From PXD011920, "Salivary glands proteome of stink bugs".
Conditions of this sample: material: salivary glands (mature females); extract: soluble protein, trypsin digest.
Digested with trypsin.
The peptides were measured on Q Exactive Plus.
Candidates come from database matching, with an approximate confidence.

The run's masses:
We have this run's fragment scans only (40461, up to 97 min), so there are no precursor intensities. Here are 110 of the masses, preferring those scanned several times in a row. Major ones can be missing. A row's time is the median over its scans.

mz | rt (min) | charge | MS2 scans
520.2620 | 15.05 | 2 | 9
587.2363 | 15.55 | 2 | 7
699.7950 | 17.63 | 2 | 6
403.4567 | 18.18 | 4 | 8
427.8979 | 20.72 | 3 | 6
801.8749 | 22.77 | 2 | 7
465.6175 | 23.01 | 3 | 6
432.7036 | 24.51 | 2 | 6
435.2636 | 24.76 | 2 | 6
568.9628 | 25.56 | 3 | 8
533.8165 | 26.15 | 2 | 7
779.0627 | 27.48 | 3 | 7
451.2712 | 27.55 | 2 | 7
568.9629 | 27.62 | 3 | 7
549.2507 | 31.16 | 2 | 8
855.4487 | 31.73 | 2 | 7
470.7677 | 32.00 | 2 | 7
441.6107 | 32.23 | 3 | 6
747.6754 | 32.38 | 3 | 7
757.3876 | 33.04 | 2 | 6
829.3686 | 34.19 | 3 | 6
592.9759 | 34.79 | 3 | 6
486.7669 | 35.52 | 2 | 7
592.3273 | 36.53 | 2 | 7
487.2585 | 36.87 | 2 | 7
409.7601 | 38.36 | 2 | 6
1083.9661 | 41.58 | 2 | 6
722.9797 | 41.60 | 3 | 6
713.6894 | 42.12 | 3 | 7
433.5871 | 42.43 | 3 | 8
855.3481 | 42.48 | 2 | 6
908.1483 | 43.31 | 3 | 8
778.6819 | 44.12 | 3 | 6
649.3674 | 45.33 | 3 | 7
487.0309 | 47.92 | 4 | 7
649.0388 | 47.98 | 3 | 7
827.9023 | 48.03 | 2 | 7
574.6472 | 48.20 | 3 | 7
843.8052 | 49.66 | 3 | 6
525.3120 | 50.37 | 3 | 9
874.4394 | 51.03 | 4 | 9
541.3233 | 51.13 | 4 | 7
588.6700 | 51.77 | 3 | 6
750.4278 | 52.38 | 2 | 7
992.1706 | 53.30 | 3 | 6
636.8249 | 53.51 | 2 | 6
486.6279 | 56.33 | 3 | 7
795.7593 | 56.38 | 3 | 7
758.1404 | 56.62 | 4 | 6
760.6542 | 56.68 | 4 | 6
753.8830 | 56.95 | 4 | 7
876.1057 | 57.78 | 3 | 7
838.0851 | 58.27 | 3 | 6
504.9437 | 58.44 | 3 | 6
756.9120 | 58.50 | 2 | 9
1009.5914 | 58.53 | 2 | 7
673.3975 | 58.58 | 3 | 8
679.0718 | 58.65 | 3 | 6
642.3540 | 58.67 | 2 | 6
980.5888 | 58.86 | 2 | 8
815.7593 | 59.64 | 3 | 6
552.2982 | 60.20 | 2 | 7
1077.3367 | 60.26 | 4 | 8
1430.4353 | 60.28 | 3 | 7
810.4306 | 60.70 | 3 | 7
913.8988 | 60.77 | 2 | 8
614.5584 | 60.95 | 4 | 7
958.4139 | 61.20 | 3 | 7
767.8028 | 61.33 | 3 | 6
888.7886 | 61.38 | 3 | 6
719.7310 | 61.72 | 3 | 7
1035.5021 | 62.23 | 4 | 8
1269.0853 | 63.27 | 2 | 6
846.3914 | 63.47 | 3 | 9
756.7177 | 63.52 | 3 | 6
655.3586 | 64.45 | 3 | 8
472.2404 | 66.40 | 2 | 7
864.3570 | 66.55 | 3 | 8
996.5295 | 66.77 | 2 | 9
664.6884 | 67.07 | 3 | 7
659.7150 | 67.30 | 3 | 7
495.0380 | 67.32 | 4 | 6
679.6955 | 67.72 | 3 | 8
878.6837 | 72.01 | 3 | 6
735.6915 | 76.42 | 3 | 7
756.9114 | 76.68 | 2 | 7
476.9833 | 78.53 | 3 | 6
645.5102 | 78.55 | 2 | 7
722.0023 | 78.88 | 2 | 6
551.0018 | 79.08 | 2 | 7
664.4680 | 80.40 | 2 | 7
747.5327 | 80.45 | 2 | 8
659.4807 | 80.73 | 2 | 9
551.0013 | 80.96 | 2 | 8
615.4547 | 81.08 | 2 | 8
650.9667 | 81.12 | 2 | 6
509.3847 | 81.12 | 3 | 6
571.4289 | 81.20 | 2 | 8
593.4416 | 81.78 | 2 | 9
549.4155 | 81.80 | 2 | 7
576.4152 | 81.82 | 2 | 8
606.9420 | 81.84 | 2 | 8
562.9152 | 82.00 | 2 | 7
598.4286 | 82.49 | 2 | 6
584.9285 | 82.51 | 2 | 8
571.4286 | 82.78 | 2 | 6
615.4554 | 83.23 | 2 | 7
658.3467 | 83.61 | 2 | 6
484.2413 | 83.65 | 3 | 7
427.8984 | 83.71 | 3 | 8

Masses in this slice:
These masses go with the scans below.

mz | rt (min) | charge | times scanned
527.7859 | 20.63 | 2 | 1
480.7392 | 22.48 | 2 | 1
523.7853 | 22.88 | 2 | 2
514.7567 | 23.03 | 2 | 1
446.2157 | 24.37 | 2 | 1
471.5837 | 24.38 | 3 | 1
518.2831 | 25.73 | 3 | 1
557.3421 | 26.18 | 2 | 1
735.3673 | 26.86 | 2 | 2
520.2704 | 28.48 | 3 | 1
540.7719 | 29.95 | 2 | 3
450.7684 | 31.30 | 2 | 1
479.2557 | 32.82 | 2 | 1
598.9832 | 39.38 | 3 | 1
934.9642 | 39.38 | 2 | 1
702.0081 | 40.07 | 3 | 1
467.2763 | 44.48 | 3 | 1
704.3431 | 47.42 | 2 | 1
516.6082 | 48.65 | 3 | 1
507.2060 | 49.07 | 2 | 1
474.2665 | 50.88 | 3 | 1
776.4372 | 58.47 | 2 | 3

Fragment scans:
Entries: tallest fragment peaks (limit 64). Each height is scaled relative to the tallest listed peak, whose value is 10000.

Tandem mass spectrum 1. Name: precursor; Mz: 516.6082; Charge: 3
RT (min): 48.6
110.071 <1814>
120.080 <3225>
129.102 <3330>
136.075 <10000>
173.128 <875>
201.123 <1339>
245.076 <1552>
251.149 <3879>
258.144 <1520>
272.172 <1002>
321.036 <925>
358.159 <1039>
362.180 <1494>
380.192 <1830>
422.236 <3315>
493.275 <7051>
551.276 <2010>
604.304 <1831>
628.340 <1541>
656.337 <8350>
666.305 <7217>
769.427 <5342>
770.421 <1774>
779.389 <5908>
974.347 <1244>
Best match: HLELYLLDEFQK [very strong, 99%]
Fragment annotation:
110.071,imm. H
120.080,imm. F
129.102,y1-H2O
136.075,imm. Y
245.076,internal-DE
251.149,b2
258.144,y2-NH3
358.159,internal-LDE
362.180,b3-H2O
380.192,b3
422.236,y3
493.275,b4
551.276,y4
628.340,a5
656.337,b5
666.305,y5
769.427,b6
779.389,y6

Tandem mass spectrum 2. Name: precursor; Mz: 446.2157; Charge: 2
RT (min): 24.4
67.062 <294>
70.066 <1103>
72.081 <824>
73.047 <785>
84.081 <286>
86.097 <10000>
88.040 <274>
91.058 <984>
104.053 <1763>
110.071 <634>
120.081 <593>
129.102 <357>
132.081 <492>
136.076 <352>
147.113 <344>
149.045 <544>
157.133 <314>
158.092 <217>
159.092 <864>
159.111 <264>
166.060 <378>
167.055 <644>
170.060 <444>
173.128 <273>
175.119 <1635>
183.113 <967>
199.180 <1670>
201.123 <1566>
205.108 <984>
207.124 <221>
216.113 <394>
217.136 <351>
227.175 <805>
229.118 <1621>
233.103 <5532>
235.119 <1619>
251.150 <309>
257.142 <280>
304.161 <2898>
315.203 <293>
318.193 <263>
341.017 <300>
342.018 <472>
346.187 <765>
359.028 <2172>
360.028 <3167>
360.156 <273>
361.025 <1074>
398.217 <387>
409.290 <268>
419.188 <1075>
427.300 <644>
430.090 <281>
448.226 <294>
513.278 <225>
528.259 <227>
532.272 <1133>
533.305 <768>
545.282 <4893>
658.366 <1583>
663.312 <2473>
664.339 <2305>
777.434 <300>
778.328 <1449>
Best match: LDMLDER [very strong, 99%]
Fragment annotation:
86.097,imm. L/I
88.040,imm. D
104.053,imm. M
158.092,y1-NH3
175.119,y1
201.123,a2
229.118,b2
304.161,y2
360.156,b3
419.188,y3
532.272,y4
663.312,y5

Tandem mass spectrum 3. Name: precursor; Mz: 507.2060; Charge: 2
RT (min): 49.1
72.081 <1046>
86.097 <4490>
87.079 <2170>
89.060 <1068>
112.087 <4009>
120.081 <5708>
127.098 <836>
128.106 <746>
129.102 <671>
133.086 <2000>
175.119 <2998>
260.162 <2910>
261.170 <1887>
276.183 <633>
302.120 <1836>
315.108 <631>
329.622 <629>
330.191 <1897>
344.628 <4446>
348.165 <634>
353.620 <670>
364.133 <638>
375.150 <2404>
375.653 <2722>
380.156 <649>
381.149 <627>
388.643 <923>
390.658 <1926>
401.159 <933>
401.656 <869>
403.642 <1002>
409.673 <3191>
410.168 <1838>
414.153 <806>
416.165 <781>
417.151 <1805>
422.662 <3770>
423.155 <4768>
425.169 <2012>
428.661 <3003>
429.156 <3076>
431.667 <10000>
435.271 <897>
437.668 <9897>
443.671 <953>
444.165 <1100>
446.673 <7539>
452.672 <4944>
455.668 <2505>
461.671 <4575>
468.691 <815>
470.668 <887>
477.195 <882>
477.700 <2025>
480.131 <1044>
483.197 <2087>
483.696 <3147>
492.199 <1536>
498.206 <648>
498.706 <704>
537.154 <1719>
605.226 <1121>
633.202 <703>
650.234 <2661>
Best match: no peptide assigned

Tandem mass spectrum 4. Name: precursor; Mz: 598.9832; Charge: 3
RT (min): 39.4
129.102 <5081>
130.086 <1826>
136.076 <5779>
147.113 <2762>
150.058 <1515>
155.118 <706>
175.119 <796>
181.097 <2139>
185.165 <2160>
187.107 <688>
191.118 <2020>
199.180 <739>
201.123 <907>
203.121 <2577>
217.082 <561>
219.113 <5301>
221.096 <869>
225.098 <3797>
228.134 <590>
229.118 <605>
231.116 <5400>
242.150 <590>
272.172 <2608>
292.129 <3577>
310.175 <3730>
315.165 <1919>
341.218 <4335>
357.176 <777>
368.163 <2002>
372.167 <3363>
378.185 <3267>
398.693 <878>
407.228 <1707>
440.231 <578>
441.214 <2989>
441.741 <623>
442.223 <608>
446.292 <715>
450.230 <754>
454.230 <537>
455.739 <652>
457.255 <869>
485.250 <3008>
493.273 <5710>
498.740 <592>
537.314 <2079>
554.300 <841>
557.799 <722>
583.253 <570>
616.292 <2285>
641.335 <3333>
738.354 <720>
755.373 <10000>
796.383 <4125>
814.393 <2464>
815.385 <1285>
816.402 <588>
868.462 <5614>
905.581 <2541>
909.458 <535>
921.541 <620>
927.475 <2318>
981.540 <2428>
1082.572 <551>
Best match: VDKEGSPTLLNSLMYK [very strong, 99%]
Fragment annotation:
129.102,y1-H2O
130.086,y1-NH3
136.076,imm. Y
147.113,y1
187.107,a2
201.123,internal-SL
228.134,internal-LN
310.175,y2
315.165,internal-KEG
341.218,internal-LLN
357.176,b7(2+)
398.693,b8-H2O(2+)
441.214,y3
454.230,b4-H2O
554.300,y4
616.292,b6
641.335,y5
738.354,y6-NH3
755.373,y6
796.383,b8-H2O
814.393,b8
816.402,b15-NH3(2+)
868.462,y7
909.458,b9-H2O
927.475,b9
981.540,y8

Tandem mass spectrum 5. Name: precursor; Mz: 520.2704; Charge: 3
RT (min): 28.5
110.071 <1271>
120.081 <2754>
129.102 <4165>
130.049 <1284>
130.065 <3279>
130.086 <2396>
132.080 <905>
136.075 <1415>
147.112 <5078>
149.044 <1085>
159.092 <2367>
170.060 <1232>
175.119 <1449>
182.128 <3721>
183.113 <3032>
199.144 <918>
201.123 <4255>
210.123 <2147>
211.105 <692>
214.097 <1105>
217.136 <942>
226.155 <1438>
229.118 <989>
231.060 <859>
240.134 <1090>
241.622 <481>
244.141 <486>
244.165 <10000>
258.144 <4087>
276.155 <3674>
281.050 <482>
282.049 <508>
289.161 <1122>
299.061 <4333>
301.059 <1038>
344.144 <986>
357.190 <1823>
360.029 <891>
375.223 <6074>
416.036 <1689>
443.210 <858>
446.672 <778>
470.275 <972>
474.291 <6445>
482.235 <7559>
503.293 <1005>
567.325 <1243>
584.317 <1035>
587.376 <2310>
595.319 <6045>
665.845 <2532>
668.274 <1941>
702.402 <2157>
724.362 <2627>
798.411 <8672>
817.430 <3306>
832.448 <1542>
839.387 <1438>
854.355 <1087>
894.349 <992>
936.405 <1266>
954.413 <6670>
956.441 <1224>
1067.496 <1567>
Best match: EVDRLEDDLVVEK [very strong, 99%]
Fragment annotation:
129.102,y1-H2O
130.086,y1-NH3
147.112,y1
199.144,internal-VV
201.123,a2
211.105,b2-H2O
229.118,b2
231.060,internal-DD
241.622,b4-H2O(2+)
258.144,y2-H2O
276.155,y2
344.144,b3
375.223,y3
443.210,internal-DDLV
474.291,y4
482.235,b4-H2O
587.376,y5
595.319,b5-H2O
665.845,y11(2+)
702.402,y6
724.362,b6-H2O
817.430,y7
839.387,b7-H2O
954.413,b8-H2O
1067.496,b9-H2O

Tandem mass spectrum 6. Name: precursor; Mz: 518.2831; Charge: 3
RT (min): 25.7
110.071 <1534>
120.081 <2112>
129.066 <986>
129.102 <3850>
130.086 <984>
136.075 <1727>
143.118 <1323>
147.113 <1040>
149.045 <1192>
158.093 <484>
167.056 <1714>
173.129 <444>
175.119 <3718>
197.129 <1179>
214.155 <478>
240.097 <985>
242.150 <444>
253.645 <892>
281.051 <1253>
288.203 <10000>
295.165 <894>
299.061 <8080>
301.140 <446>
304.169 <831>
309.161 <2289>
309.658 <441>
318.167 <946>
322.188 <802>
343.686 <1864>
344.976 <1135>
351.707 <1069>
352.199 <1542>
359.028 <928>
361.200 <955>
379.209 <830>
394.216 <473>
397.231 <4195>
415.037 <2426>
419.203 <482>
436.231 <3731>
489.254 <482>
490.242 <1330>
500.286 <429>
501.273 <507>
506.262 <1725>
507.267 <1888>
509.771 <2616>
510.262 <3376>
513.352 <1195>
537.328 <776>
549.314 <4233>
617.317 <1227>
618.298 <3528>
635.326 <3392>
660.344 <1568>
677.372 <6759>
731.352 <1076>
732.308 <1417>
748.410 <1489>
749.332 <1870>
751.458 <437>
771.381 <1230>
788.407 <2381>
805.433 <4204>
Best match: QIHQQIQQLNFR [very strong, 99%]
Fragment annotation:
110.071,imm. H
120.081,imm. F
158.093,y1-NH3
175.119,y1
214.155,a2
242.150,b2
309.161,b5-H2O(2+)
318.167,b5(2+)
322.188,y2
361.200,b3-H2O
379.209,b3
419.203,y3-NH3
436.231,y3
489.254,b4-H2O
490.242,b4-NH3
507.267,b4
549.314,y4
617.317,b5-H2O
618.298,b5-NH3
635.326,b5
660.344,y5-NH3
677.372,y5
748.410,b6
788.407,y6-NH3
805.433,y6

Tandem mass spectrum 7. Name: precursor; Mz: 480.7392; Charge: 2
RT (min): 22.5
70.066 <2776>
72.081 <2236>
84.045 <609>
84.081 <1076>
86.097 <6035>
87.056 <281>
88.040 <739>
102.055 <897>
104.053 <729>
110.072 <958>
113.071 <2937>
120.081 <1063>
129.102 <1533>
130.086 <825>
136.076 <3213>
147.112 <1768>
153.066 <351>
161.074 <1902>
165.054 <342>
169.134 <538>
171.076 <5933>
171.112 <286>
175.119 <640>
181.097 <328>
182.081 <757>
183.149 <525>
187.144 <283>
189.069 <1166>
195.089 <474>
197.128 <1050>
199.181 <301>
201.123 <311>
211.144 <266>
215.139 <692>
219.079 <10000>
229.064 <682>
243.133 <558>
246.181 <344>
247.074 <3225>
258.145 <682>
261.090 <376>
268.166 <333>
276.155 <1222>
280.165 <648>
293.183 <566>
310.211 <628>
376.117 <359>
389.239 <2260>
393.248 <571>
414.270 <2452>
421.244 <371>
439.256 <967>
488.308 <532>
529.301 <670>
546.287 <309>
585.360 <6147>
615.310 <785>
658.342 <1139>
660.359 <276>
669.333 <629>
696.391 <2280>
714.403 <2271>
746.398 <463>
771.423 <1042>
Best match: DMEPVLEK [strong, 95%]
Fragment annotation:
70.066,imm. P
72.081,imm. V
84.045,imm. E-H2O
84.081,imm. K-NH3
86.097,imm. L/I
88.040,a1
102.055,imm. E
104.053,imm. M
129.102,y1-H2O
130.086,y1-NH3
147.112,y1
169.134,internal-PV-CO
197.128,internal-PV
215.139,internal-LE-CO
219.079,a2
229.064,b2-H2O
243.133,internal-LE
247.074,b2
258.145,y2-H2O
261.090,internal-ME
276.155,y2
293.183,y5(2+)
310.211,internal-PVL
376.117,b3
389.239,y3
439.256,internal-EPVL
488.308,y4
585.360,y5
696.391,y6-H2O
714.403,y6

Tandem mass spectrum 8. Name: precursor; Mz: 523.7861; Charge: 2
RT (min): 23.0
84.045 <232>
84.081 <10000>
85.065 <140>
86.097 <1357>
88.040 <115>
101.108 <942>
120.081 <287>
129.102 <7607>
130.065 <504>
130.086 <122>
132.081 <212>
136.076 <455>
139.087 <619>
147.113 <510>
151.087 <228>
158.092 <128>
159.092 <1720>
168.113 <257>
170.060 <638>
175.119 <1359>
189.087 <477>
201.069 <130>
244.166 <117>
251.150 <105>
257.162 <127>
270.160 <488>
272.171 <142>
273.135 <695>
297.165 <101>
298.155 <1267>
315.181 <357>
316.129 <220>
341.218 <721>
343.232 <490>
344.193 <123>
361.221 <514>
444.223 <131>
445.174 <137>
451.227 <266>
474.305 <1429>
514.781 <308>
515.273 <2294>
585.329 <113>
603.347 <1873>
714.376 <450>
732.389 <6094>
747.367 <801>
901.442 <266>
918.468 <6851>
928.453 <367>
Best match: KWEELSVR [very strong, 99%]
Fragment annotation:
84.045,imm. E-H2O
84.081,imm. K-NH3
86.097,imm. L/I
101.108,a1
158.092,y1-NH3
159.092,imm. W
175.119,y1
257.162,y2-NH3
298.155,b2-NH3
315.181,b2
316.129,internal-WE
344.193,y3-NH3
361.221,y3
444.223,b3
445.174,internal-WEE
451.227,y7-NH3(2+)
474.305,y4
514.781,prec-H2O(2+)
515.273,prec-NH3(2+)
585.329,y5-H2O
603.347,y5
714.376,y6-H2O
732.389,y6
901.442,y7-NH3
918.468,y7

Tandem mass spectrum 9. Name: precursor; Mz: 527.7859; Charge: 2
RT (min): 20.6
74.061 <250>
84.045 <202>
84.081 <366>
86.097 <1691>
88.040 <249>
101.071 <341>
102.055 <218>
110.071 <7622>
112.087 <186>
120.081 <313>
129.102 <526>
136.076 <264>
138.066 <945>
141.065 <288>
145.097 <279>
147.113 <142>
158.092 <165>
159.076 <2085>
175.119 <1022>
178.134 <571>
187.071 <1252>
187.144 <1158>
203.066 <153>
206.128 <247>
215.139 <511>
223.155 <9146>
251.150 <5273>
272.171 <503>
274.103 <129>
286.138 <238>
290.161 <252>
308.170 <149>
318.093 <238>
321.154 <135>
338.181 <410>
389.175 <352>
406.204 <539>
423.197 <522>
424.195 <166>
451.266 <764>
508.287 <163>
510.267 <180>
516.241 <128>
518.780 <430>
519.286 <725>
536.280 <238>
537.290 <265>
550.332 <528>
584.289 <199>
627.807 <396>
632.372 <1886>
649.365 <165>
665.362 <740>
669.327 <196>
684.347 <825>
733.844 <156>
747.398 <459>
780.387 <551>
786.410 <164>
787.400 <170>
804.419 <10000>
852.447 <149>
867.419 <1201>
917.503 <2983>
Best match: HIGDLISGSR [very strong, 99%]
Fragment annotation:
86.097,imm. L/I
88.040,imm. D
110.071,imm. H
112.087,imm. R-NH3
158.092,y1-NH3
175.119,y1
223.155,a2
251.150,b2
286.138,internal-IGD
290.161,b3-H2O
308.170,b3
389.175,y4-NH3
406.204,y4
423.197,b4
508.287,a5
518.780,prec-H2O(2+)
519.286,y5
536.280,b5
632.372,y6
649.365,b6
747.398,y7
786.410,y8-H2O
787.400,y8-NH3
804.419,y8
917.503,y9

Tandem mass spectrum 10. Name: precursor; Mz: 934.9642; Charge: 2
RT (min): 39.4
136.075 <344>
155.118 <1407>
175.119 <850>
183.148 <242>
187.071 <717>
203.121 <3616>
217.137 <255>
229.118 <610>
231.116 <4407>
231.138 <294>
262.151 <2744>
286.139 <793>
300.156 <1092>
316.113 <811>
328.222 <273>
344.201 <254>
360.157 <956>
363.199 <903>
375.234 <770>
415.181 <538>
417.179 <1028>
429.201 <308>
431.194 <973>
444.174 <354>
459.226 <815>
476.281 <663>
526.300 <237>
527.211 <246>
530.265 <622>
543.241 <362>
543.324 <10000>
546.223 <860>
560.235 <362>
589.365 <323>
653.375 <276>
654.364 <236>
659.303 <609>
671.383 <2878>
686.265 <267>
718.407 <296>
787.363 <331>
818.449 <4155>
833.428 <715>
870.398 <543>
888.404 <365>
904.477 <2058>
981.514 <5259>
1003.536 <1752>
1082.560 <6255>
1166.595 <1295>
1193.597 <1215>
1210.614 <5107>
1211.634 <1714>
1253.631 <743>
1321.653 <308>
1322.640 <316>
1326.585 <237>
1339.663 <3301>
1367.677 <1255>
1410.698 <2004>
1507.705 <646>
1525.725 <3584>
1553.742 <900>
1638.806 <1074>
Best match: VMIDAEQTYFQPAISR [very strong, 99%]
Fragment annotation:
136.075,imm. Y
175.119,y1
187.071,internal-DA
203.121,a2
229.118,internal-ID
231.116,b2
262.151,y2
300.156,internal-IDA
316.113,internal-DAE
344.201,b3
360.157,internal-MID
375.234,y3
431.194,internal-MIDA
444.174,internal-DAEQ
459.226,b4
526.300,y5-NH3
530.265,b5
543.324,y5
653.375,y6-H2O
659.303,b6
671.383,y6
787.363,b7
818.449,y7
870.398,b8-H2O
888.404,b8
981.514,y8
1082.560,y9
1193.597,y10-NH3
1210.614,y10
1321.653,y11-H2O
1322.640,y11-NH3
1339.663,y11
1410.698,y12
1507.705,y13-H2O
1525.725,y13
1638.806,y14

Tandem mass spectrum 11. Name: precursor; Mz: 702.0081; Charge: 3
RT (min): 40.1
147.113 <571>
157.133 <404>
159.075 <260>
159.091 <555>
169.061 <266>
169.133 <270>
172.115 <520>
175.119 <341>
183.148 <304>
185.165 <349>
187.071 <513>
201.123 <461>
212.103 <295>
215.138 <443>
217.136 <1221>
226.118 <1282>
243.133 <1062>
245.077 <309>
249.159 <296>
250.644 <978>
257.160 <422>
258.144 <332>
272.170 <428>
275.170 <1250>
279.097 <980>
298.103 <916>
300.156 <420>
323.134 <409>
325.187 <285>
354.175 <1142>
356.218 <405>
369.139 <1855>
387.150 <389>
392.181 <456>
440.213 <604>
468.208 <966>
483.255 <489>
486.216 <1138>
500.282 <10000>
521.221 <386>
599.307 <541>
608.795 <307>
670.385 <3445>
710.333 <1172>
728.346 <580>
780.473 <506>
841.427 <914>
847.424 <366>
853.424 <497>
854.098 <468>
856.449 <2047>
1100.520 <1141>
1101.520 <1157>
Best match: EGEAVLELYDEGEGLPQQK [very strong, 99%]
Fragment annotation:
147.113,y1
159.075,a2
169.061,b2-H2O
187.071,b2
215.138,internal-LE-CO
226.118,internal-PQ
243.133,internal-LE
245.077,internal-DE
250.644,y4(2+)
257.160,y2-H2O
258.144,y2-NH3
275.170,y2
279.097,internal-YD
298.103,b3-H2O
300.156,internal-EAV
354.175,internal-PQQ
356.218,internal-LEL
369.139,b4-H2O
387.150,b4
392.181,internal-LYD
468.208,b5-H2O
483.255,y4-NH3
486.216,b5
500.282,y4
521.221,internal-ELYD
599.307,b6
670.385,y6
710.333,b7-H2O
728.346,b7
841.427,b8
856.449,y8
1100.520,y10
1101.520,y10+i

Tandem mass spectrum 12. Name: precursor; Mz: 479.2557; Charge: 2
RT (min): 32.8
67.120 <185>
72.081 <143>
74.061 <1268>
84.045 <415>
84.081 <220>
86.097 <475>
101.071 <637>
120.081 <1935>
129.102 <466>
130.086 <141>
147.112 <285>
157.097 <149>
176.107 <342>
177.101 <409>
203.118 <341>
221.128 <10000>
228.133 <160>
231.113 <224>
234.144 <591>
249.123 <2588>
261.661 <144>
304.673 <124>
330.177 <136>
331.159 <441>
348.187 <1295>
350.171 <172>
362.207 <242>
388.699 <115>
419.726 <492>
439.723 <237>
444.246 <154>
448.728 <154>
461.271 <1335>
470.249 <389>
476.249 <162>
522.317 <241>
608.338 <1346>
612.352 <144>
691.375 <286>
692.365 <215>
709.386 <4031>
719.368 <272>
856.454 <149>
Best match: TFTFLNSK [very strong, 99%]
Fragment annotation:
74.061,a1
84.081,imm. K-NH3
86.097,imm. L/I
120.081,imm. F
129.102,y1-H2O
130.086,y1-NH3
147.112,y1
221.128,a2
228.133,internal-LN
231.113,b2-H2O
234.144,y2
249.123,b2
304.673,y5(2+)
330.177,y3-H2O
331.159,y3-NH3
348.187,y3
350.171,b3
362.207,internal-TFL
419.726,y7-H2O(2+)
444.246,y4-NH3
461.271,y4
470.249,prec-H2O(2+)
476.249,internal-TFLN
608.338,y5
691.375,y6-H2O
692.365,y6-NH3
709.386,y6
856.454,y7

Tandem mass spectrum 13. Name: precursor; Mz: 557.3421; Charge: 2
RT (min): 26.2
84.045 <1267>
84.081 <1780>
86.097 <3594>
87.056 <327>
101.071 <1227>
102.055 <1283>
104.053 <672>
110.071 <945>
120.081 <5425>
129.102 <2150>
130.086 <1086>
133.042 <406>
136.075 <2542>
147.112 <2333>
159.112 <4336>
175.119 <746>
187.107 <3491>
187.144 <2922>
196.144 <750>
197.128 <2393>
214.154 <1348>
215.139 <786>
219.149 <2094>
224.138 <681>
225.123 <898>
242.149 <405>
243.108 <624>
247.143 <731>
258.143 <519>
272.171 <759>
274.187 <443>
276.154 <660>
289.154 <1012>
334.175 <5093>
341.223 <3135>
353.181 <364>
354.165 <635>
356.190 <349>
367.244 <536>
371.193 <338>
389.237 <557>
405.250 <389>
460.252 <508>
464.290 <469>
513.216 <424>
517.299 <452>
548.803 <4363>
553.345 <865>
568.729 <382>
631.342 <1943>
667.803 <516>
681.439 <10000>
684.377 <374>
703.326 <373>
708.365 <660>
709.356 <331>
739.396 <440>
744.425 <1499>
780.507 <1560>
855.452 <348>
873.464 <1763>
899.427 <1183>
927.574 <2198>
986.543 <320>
Best match: SVFVPLRPAK [strong, 90%]
Fragment annotation:
84.081,imm. K-NH3
86.097,imm. L/I
120.081,imm. F
129.102,y1-H2O
130.086,y1-NH3
147.112,y1
159.112,a2
187.107,b2
197.128,internal-VP
219.149,internal-VF-CO
247.143,internal-VF
334.175,b3
341.223,y6(2+)
367.244,internal-PLR
464.290,y8(2+)
681.439,y6
780.507,y7
927.574,y8

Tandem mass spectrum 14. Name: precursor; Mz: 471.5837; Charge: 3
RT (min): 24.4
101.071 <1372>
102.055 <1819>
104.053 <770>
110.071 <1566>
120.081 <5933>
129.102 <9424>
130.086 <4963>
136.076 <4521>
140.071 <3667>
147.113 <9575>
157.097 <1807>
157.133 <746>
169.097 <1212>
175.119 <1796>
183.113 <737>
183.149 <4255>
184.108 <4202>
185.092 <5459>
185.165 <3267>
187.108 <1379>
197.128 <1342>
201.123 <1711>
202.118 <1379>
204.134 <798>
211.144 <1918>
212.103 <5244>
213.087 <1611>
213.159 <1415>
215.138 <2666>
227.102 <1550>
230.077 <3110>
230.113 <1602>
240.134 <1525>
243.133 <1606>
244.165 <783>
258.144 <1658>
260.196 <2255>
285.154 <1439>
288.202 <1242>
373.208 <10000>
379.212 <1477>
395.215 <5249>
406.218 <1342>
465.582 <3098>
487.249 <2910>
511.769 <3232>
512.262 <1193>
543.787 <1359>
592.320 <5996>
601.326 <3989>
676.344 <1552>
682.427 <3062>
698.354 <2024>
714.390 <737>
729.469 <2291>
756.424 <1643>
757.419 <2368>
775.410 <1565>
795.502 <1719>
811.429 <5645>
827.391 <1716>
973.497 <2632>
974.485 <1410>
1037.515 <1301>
Best match: QTPLSELRDPEK [very strong, 99%]
Fragment annotation:
101.071,a1
102.055,imm. E
129.102,y1-H2O
130.086,y1-NH3
147.113,y1
187.108,y3(2+)
202.118,a2
212.103,b2-H2O
213.087,b2-NH3
230.113,b2
258.144,y2-H2O
373.208,y3
379.212,y6(2+)
395.215,y10(3+)
465.582,prec-H2O(3+)
487.249,y8(2+)
511.769,b9-H2O(2+)
512.262,b9-NH3(2+)
543.787,y9(2+)
592.320,y10(2+)
757.419,y6
973.497,y8

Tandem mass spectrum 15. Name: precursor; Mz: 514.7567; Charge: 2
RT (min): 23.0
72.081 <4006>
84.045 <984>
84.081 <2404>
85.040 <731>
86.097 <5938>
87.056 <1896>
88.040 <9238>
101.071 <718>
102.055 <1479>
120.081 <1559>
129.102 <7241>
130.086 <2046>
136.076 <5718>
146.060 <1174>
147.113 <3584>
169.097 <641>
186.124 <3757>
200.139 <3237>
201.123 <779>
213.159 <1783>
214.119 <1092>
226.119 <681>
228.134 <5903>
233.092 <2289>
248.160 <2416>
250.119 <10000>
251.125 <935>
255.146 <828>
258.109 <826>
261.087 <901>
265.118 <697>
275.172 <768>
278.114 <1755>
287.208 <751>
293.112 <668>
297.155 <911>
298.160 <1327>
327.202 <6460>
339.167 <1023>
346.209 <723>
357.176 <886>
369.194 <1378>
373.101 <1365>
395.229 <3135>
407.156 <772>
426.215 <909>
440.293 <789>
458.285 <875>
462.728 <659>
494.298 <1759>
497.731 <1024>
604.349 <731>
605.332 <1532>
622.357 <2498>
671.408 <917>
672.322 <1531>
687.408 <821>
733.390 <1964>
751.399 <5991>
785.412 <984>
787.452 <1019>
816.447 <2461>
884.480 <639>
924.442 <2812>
Best match: NYEQVFTK [very strong, 98%]
Fragment annotation:
72.081,imm. V
84.045,imm. E-H2O
84.081,imm. K-NH3
87.056,a1
101.071,imm. Q
102.055,imm. E
120.081,imm. F
129.102,y1-H2O
130.086,y1-NH3
136.076,imm. Y
147.113,y1
248.160,y2
250.119,a2
261.087,b2-NH3
278.114,b2
339.167,internal-EQV-H2O
357.176,internal-EQV
395.229,y3
407.156,b3
494.298,y4
604.349,y5-H2O
605.332,y5-NH3
622.357,y5
733.390,y6-H2O
751.399,y6

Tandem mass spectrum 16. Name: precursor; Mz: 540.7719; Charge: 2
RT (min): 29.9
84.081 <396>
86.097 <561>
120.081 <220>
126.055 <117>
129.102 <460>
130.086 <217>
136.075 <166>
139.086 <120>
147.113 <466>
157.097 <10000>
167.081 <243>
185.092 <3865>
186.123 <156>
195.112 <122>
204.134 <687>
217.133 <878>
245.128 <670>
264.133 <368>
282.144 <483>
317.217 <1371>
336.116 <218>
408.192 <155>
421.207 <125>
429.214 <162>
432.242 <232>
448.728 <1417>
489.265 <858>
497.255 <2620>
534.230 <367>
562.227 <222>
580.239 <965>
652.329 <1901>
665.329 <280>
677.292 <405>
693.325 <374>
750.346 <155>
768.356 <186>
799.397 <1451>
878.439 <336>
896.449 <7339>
Best match: SPPFYGDLGK [very strong, 99%]
Fragment annotation:
84.081,imm. K-NH3
86.097,imm. L/I
120.081,imm. F
129.102,y1-H2O
130.086,y1-NH3
136.075,imm. Y
147.113,y1
157.097,a2
167.081,b2-H2O
185.092,b2
186.123,y2-H2O
195.112,internal-PP
204.134,y2
217.133,internal-PF-CO
245.128,internal-PF
264.133,b3-H2O
282.144,b3
317.217,y3
336.116,internal-YGD
408.192,internal-PFY
429.214,b4
432.242,y4
448.728,y8(2+)
489.265,y5
497.255,y9(2+)
580.239,internal-PFYGD
652.329,y6
677.292,internal-PPFYGD
693.325,internal-PFYGDL
799.397,y7
878.439,y8-H2O
896.449,y8

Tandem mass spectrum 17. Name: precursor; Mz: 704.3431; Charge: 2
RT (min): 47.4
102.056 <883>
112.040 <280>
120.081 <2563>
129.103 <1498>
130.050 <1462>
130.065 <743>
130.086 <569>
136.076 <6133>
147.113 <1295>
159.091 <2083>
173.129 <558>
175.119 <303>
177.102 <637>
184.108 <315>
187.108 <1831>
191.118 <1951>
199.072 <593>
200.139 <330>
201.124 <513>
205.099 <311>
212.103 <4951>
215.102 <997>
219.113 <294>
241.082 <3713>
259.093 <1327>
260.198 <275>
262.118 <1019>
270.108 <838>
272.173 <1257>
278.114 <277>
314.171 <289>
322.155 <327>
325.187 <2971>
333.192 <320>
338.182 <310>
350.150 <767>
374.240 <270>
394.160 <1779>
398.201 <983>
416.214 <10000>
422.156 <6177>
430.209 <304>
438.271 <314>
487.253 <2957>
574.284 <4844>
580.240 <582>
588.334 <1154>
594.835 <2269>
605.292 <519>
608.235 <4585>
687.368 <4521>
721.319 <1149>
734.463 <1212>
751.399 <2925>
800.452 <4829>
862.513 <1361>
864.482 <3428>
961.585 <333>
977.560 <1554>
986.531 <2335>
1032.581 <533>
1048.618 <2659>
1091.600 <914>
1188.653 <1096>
Best match: (ac)-SEYWLISAPGDK [strong, 85%] / (ac)-SEYWIISAPGDK [very weak, 15%]
The I/L forms fit the peaks equally well.
Fragment annotation for the leading candidate:
102.056,a1
129.103,y1-H2O
130.050,b1
130.086,y1-NH3
136.076,imm. Y
147.113,y1
159.091,imm. W
173.129,internal-IS-CO
201.124,internal-IS
241.082,b2-H2O
259.093,b2
270.108,internal-PGD
322.155,internal-YW-CO
350.150,internal-YW
394.160,a3
398.201,y4-H2O
416.214,y4
422.156,b3
487.253,y5
574.284,y6
580.240,a4
608.235,b4
687.368,y7
721.319,b5
800.452,y8
986.531,y9
Probable second peptide in the scan: GFGVSVQGIIIYR (2+, m/z 704.90): y1 175.119, b2 205.099, b3 262.118, y2 338.182, y7 862.513, y8 961.585, y9 1048.618

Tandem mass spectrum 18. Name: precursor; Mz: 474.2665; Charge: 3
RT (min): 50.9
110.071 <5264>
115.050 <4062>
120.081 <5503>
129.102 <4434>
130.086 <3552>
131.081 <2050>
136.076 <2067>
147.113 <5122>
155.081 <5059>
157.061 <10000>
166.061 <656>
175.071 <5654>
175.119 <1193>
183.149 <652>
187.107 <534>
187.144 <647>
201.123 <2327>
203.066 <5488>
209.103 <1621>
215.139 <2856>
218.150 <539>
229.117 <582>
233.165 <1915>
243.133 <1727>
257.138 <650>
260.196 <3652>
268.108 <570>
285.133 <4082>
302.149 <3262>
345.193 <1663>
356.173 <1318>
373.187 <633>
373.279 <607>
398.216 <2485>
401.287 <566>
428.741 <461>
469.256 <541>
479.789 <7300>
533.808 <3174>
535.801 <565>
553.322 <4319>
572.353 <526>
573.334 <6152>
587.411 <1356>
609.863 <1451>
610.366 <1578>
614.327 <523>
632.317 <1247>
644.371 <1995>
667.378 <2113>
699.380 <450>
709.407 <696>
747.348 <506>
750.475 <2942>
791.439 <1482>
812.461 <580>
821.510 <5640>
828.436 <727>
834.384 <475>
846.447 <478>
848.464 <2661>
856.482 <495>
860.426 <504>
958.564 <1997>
Best match: SDIFHAYITLLK [very strong, 99%]
Fragment annotation:
110.071,imm. H
120.081,imm. F
129.102,y1-H2O
130.086,y1-NH3
136.076,imm. Y
147.113,y1
175.071,a2
187.144,y3(2+)
201.123,internal-DI-CO
203.066,b2
209.103,internal-HA
215.139,internal-IT
229.117,internal-DI
257.138,internal-FH-CO
260.196,y2
285.133,internal-FH
356.173,internal-FHA
373.279,y3
398.216,internal-IFH
469.256,internal-IFHA
479.789,y8(2+)
553.322,y9(2+)
587.411,y5
609.863,y10(2+)
610.366,y10(2+)+i
667.378,y11(2+)
750.475,y6
821.510,y7
958.564,y8

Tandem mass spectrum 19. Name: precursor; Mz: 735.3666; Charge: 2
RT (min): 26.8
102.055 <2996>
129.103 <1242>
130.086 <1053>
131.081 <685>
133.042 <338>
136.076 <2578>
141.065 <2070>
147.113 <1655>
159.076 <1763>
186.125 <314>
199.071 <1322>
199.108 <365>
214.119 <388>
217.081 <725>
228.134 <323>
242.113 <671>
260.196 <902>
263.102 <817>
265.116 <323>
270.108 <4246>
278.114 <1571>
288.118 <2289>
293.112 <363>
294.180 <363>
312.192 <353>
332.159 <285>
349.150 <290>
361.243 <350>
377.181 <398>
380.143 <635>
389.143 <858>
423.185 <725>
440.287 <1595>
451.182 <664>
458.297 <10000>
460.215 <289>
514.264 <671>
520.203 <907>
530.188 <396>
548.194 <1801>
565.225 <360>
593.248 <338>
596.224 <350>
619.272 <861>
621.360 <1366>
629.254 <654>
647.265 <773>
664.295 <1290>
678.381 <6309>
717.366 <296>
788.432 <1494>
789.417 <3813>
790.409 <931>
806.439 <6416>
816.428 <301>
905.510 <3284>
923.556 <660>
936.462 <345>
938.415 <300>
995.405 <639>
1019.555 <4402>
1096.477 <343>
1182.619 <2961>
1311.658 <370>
Best match: ASEYNVQGYPTIK [very strong, 99%]
Fragment annotation:
102.055,imm. E
129.103,y1-H2O
130.086,y1-NH3
131.081,a2
136.076,imm. Y
141.065,b2-H2O
147.113,y1
159.076,b2
186.125,internal-NV-CO
199.071,internal-SE-H2O
199.108,internal-PT
214.119,internal-NV
217.081,internal-SE
228.134,internal-VQ
260.196,y2
265.116,internal-EY-CO
270.108,b3-H2O
278.114,internal-YN
288.118,b3
293.112,internal-EY
294.180,internal-PTI-H2O
312.192,internal-PTI
349.150,internal-QGY
361.243,y3
377.181,internal-YNV
380.143,internal-SEY
423.185,a4
440.287,y4-H2O
451.182,b4
458.297,y4
548.194,b5-NH3
565.225,b5
621.360,y5
647.265,b6-NH3
664.295,b6
678.381,y6
788.432,y7-H2O
789.417,y7-NH3
806.439,y7
905.510,y8
995.405,b9-NH3
1019.555,y9
1182.619,y10
1311.658,y11

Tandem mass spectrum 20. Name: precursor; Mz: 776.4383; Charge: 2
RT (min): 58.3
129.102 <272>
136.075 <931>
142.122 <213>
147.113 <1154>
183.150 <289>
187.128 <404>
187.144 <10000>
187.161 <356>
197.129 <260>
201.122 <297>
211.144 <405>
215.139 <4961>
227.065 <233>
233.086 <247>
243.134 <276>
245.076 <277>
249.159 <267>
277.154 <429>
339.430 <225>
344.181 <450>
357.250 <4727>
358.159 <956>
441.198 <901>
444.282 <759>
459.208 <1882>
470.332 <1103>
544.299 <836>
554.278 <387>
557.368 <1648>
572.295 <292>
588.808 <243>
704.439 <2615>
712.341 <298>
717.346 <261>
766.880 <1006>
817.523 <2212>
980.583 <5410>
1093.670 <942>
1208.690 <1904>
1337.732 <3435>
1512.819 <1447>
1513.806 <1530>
Best match: TLEDIYLFSLPIK [very strong, 99%]
Fragment annotation:
129.102,y1-H2O
136.075,imm. Y
147.113,y1
183.150,internal-LP-CO
187.144,a2
197.129,b2-H2O
201.122,internal-SL
211.144,internal-LP
215.139,b2
227.065,internal-ED-H2O
243.134,internal-LE
245.076,internal-ED
249.159,internal-IY-CO
277.154,internal-IY
344.181,b3
357.250,y3
358.159,internal-LED
441.198,b4-H2O
459.208,b4
470.332,y4
544.299,a5
554.278,b5-H2O
557.368,y5
572.295,b5
704.439,y6
717.346,b6-H2O
817.523,y7
980.583,y8
1093.670,y9
1208.690,y10
1337.732,y11

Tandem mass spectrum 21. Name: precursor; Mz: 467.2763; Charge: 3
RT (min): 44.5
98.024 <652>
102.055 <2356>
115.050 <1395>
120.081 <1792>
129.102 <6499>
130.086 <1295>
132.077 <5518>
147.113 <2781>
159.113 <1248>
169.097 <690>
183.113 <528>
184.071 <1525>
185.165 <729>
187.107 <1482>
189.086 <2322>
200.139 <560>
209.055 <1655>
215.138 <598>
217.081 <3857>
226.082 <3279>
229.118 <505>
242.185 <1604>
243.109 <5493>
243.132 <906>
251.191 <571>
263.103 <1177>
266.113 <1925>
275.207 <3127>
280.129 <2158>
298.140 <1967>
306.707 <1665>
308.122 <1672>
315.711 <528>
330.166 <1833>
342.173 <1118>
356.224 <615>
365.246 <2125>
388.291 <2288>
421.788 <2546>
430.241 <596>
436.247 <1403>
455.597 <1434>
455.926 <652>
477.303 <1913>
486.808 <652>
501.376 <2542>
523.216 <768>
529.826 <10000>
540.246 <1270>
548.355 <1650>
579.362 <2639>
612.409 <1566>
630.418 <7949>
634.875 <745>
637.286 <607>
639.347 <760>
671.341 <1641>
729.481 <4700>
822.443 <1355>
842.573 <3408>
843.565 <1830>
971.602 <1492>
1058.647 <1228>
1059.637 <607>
Best match: NQVSELVELLKK [very strong, 99%]
Fragment annotation:
102.055,imm. E
129.102,y1-H2O
130.086,y1-NH3
147.113,y1
159.113,internal-VS-CO
169.097,internal-VS-H2O
187.107,internal-VS
189.086,internal-SE-CO
215.138,internal-EL-CO
217.081,internal-SE
226.082,b2-NH3
229.118,internal-VE
242.185,internal-LK
243.109,b2
243.132,internal-EL
251.191,y4(2+)
275.207,y2
306.707,y5-H2O(2+)
315.711,y5(2+)
330.166,internal-SEL
342.173,b3
365.246,y6(2+)
388.291,y3
421.788,y7(2+)
477.303,y8-H2O(2+)
501.376,y4
529.826,y9(2+)
540.246,b5-H2O
579.362,y10(2+)
612.409,y5-H2O
630.418,y5
634.875,y11-NH3(2+)
671.341,b6
729.481,y6
842.573,y7
971.602,y8
1058.647,y9

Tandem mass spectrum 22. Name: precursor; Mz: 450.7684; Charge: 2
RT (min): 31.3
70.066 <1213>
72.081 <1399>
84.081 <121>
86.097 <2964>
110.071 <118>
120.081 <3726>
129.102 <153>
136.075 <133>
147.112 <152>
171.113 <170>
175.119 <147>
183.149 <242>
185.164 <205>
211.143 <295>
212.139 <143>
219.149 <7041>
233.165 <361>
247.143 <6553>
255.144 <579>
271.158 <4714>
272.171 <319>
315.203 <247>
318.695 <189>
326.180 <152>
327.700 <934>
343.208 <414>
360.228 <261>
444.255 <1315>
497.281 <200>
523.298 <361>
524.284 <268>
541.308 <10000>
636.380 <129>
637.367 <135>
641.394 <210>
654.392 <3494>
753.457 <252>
Best match: FVLPTAPR [very strong, 99%]
Fragment annotation:
70.066,imm. P
72.081,imm. V
86.097,imm. L/I
120.081,imm. F
175.119,y1
183.149,internal-LP-CO
211.143,internal-LP
219.149,a2
247.143,b2
255.144,y2-NH3
271.158,y5(2+)
272.171,y2
318.695,y6-H2O(2+)
326.180,y3-NH3
327.700,y6(2+)
343.208,y3
360.228,b3
444.255,y4
523.298,y5-H2O
524.284,y5-NH3
541.308,y5
636.380,y6-H2O
637.367,y6-NH3
654.392,y6
753.457,y7

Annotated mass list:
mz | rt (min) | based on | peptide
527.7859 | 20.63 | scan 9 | HIGDLISGSR
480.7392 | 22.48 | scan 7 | DMEPVLEK
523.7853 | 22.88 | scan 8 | KWEELSVR
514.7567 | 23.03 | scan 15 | NYEQVFTK
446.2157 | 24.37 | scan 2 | LDMLDER
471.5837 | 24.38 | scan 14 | QTPLSELRDPEK
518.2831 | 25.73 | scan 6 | QIHQQIQQLNFR
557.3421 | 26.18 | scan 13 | SVFVPLRPAK
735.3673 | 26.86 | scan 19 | ASEYNVQGYPTIK
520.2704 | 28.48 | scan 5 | EVDRLEDDLVVEK
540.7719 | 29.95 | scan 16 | SPPFYGDLGK
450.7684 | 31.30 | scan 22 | FVLPTAPR
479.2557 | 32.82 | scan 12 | TFTFLNSK
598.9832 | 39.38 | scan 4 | VDKEGSPTLLNSLMYK
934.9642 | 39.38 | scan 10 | VMIDAEQTYFQPAISR
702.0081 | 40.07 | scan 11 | EGEAVLELYDEGEGLPQQK
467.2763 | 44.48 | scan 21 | NQVSELVELLKK
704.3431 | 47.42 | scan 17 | (ac)-SEYWLISAPGDK
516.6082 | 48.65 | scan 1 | HLELYLLDEFQK
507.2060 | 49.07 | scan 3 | unassigned
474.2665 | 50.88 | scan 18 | SDIFHAYITLLK
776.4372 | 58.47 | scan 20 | TLEDIYLFSLPIK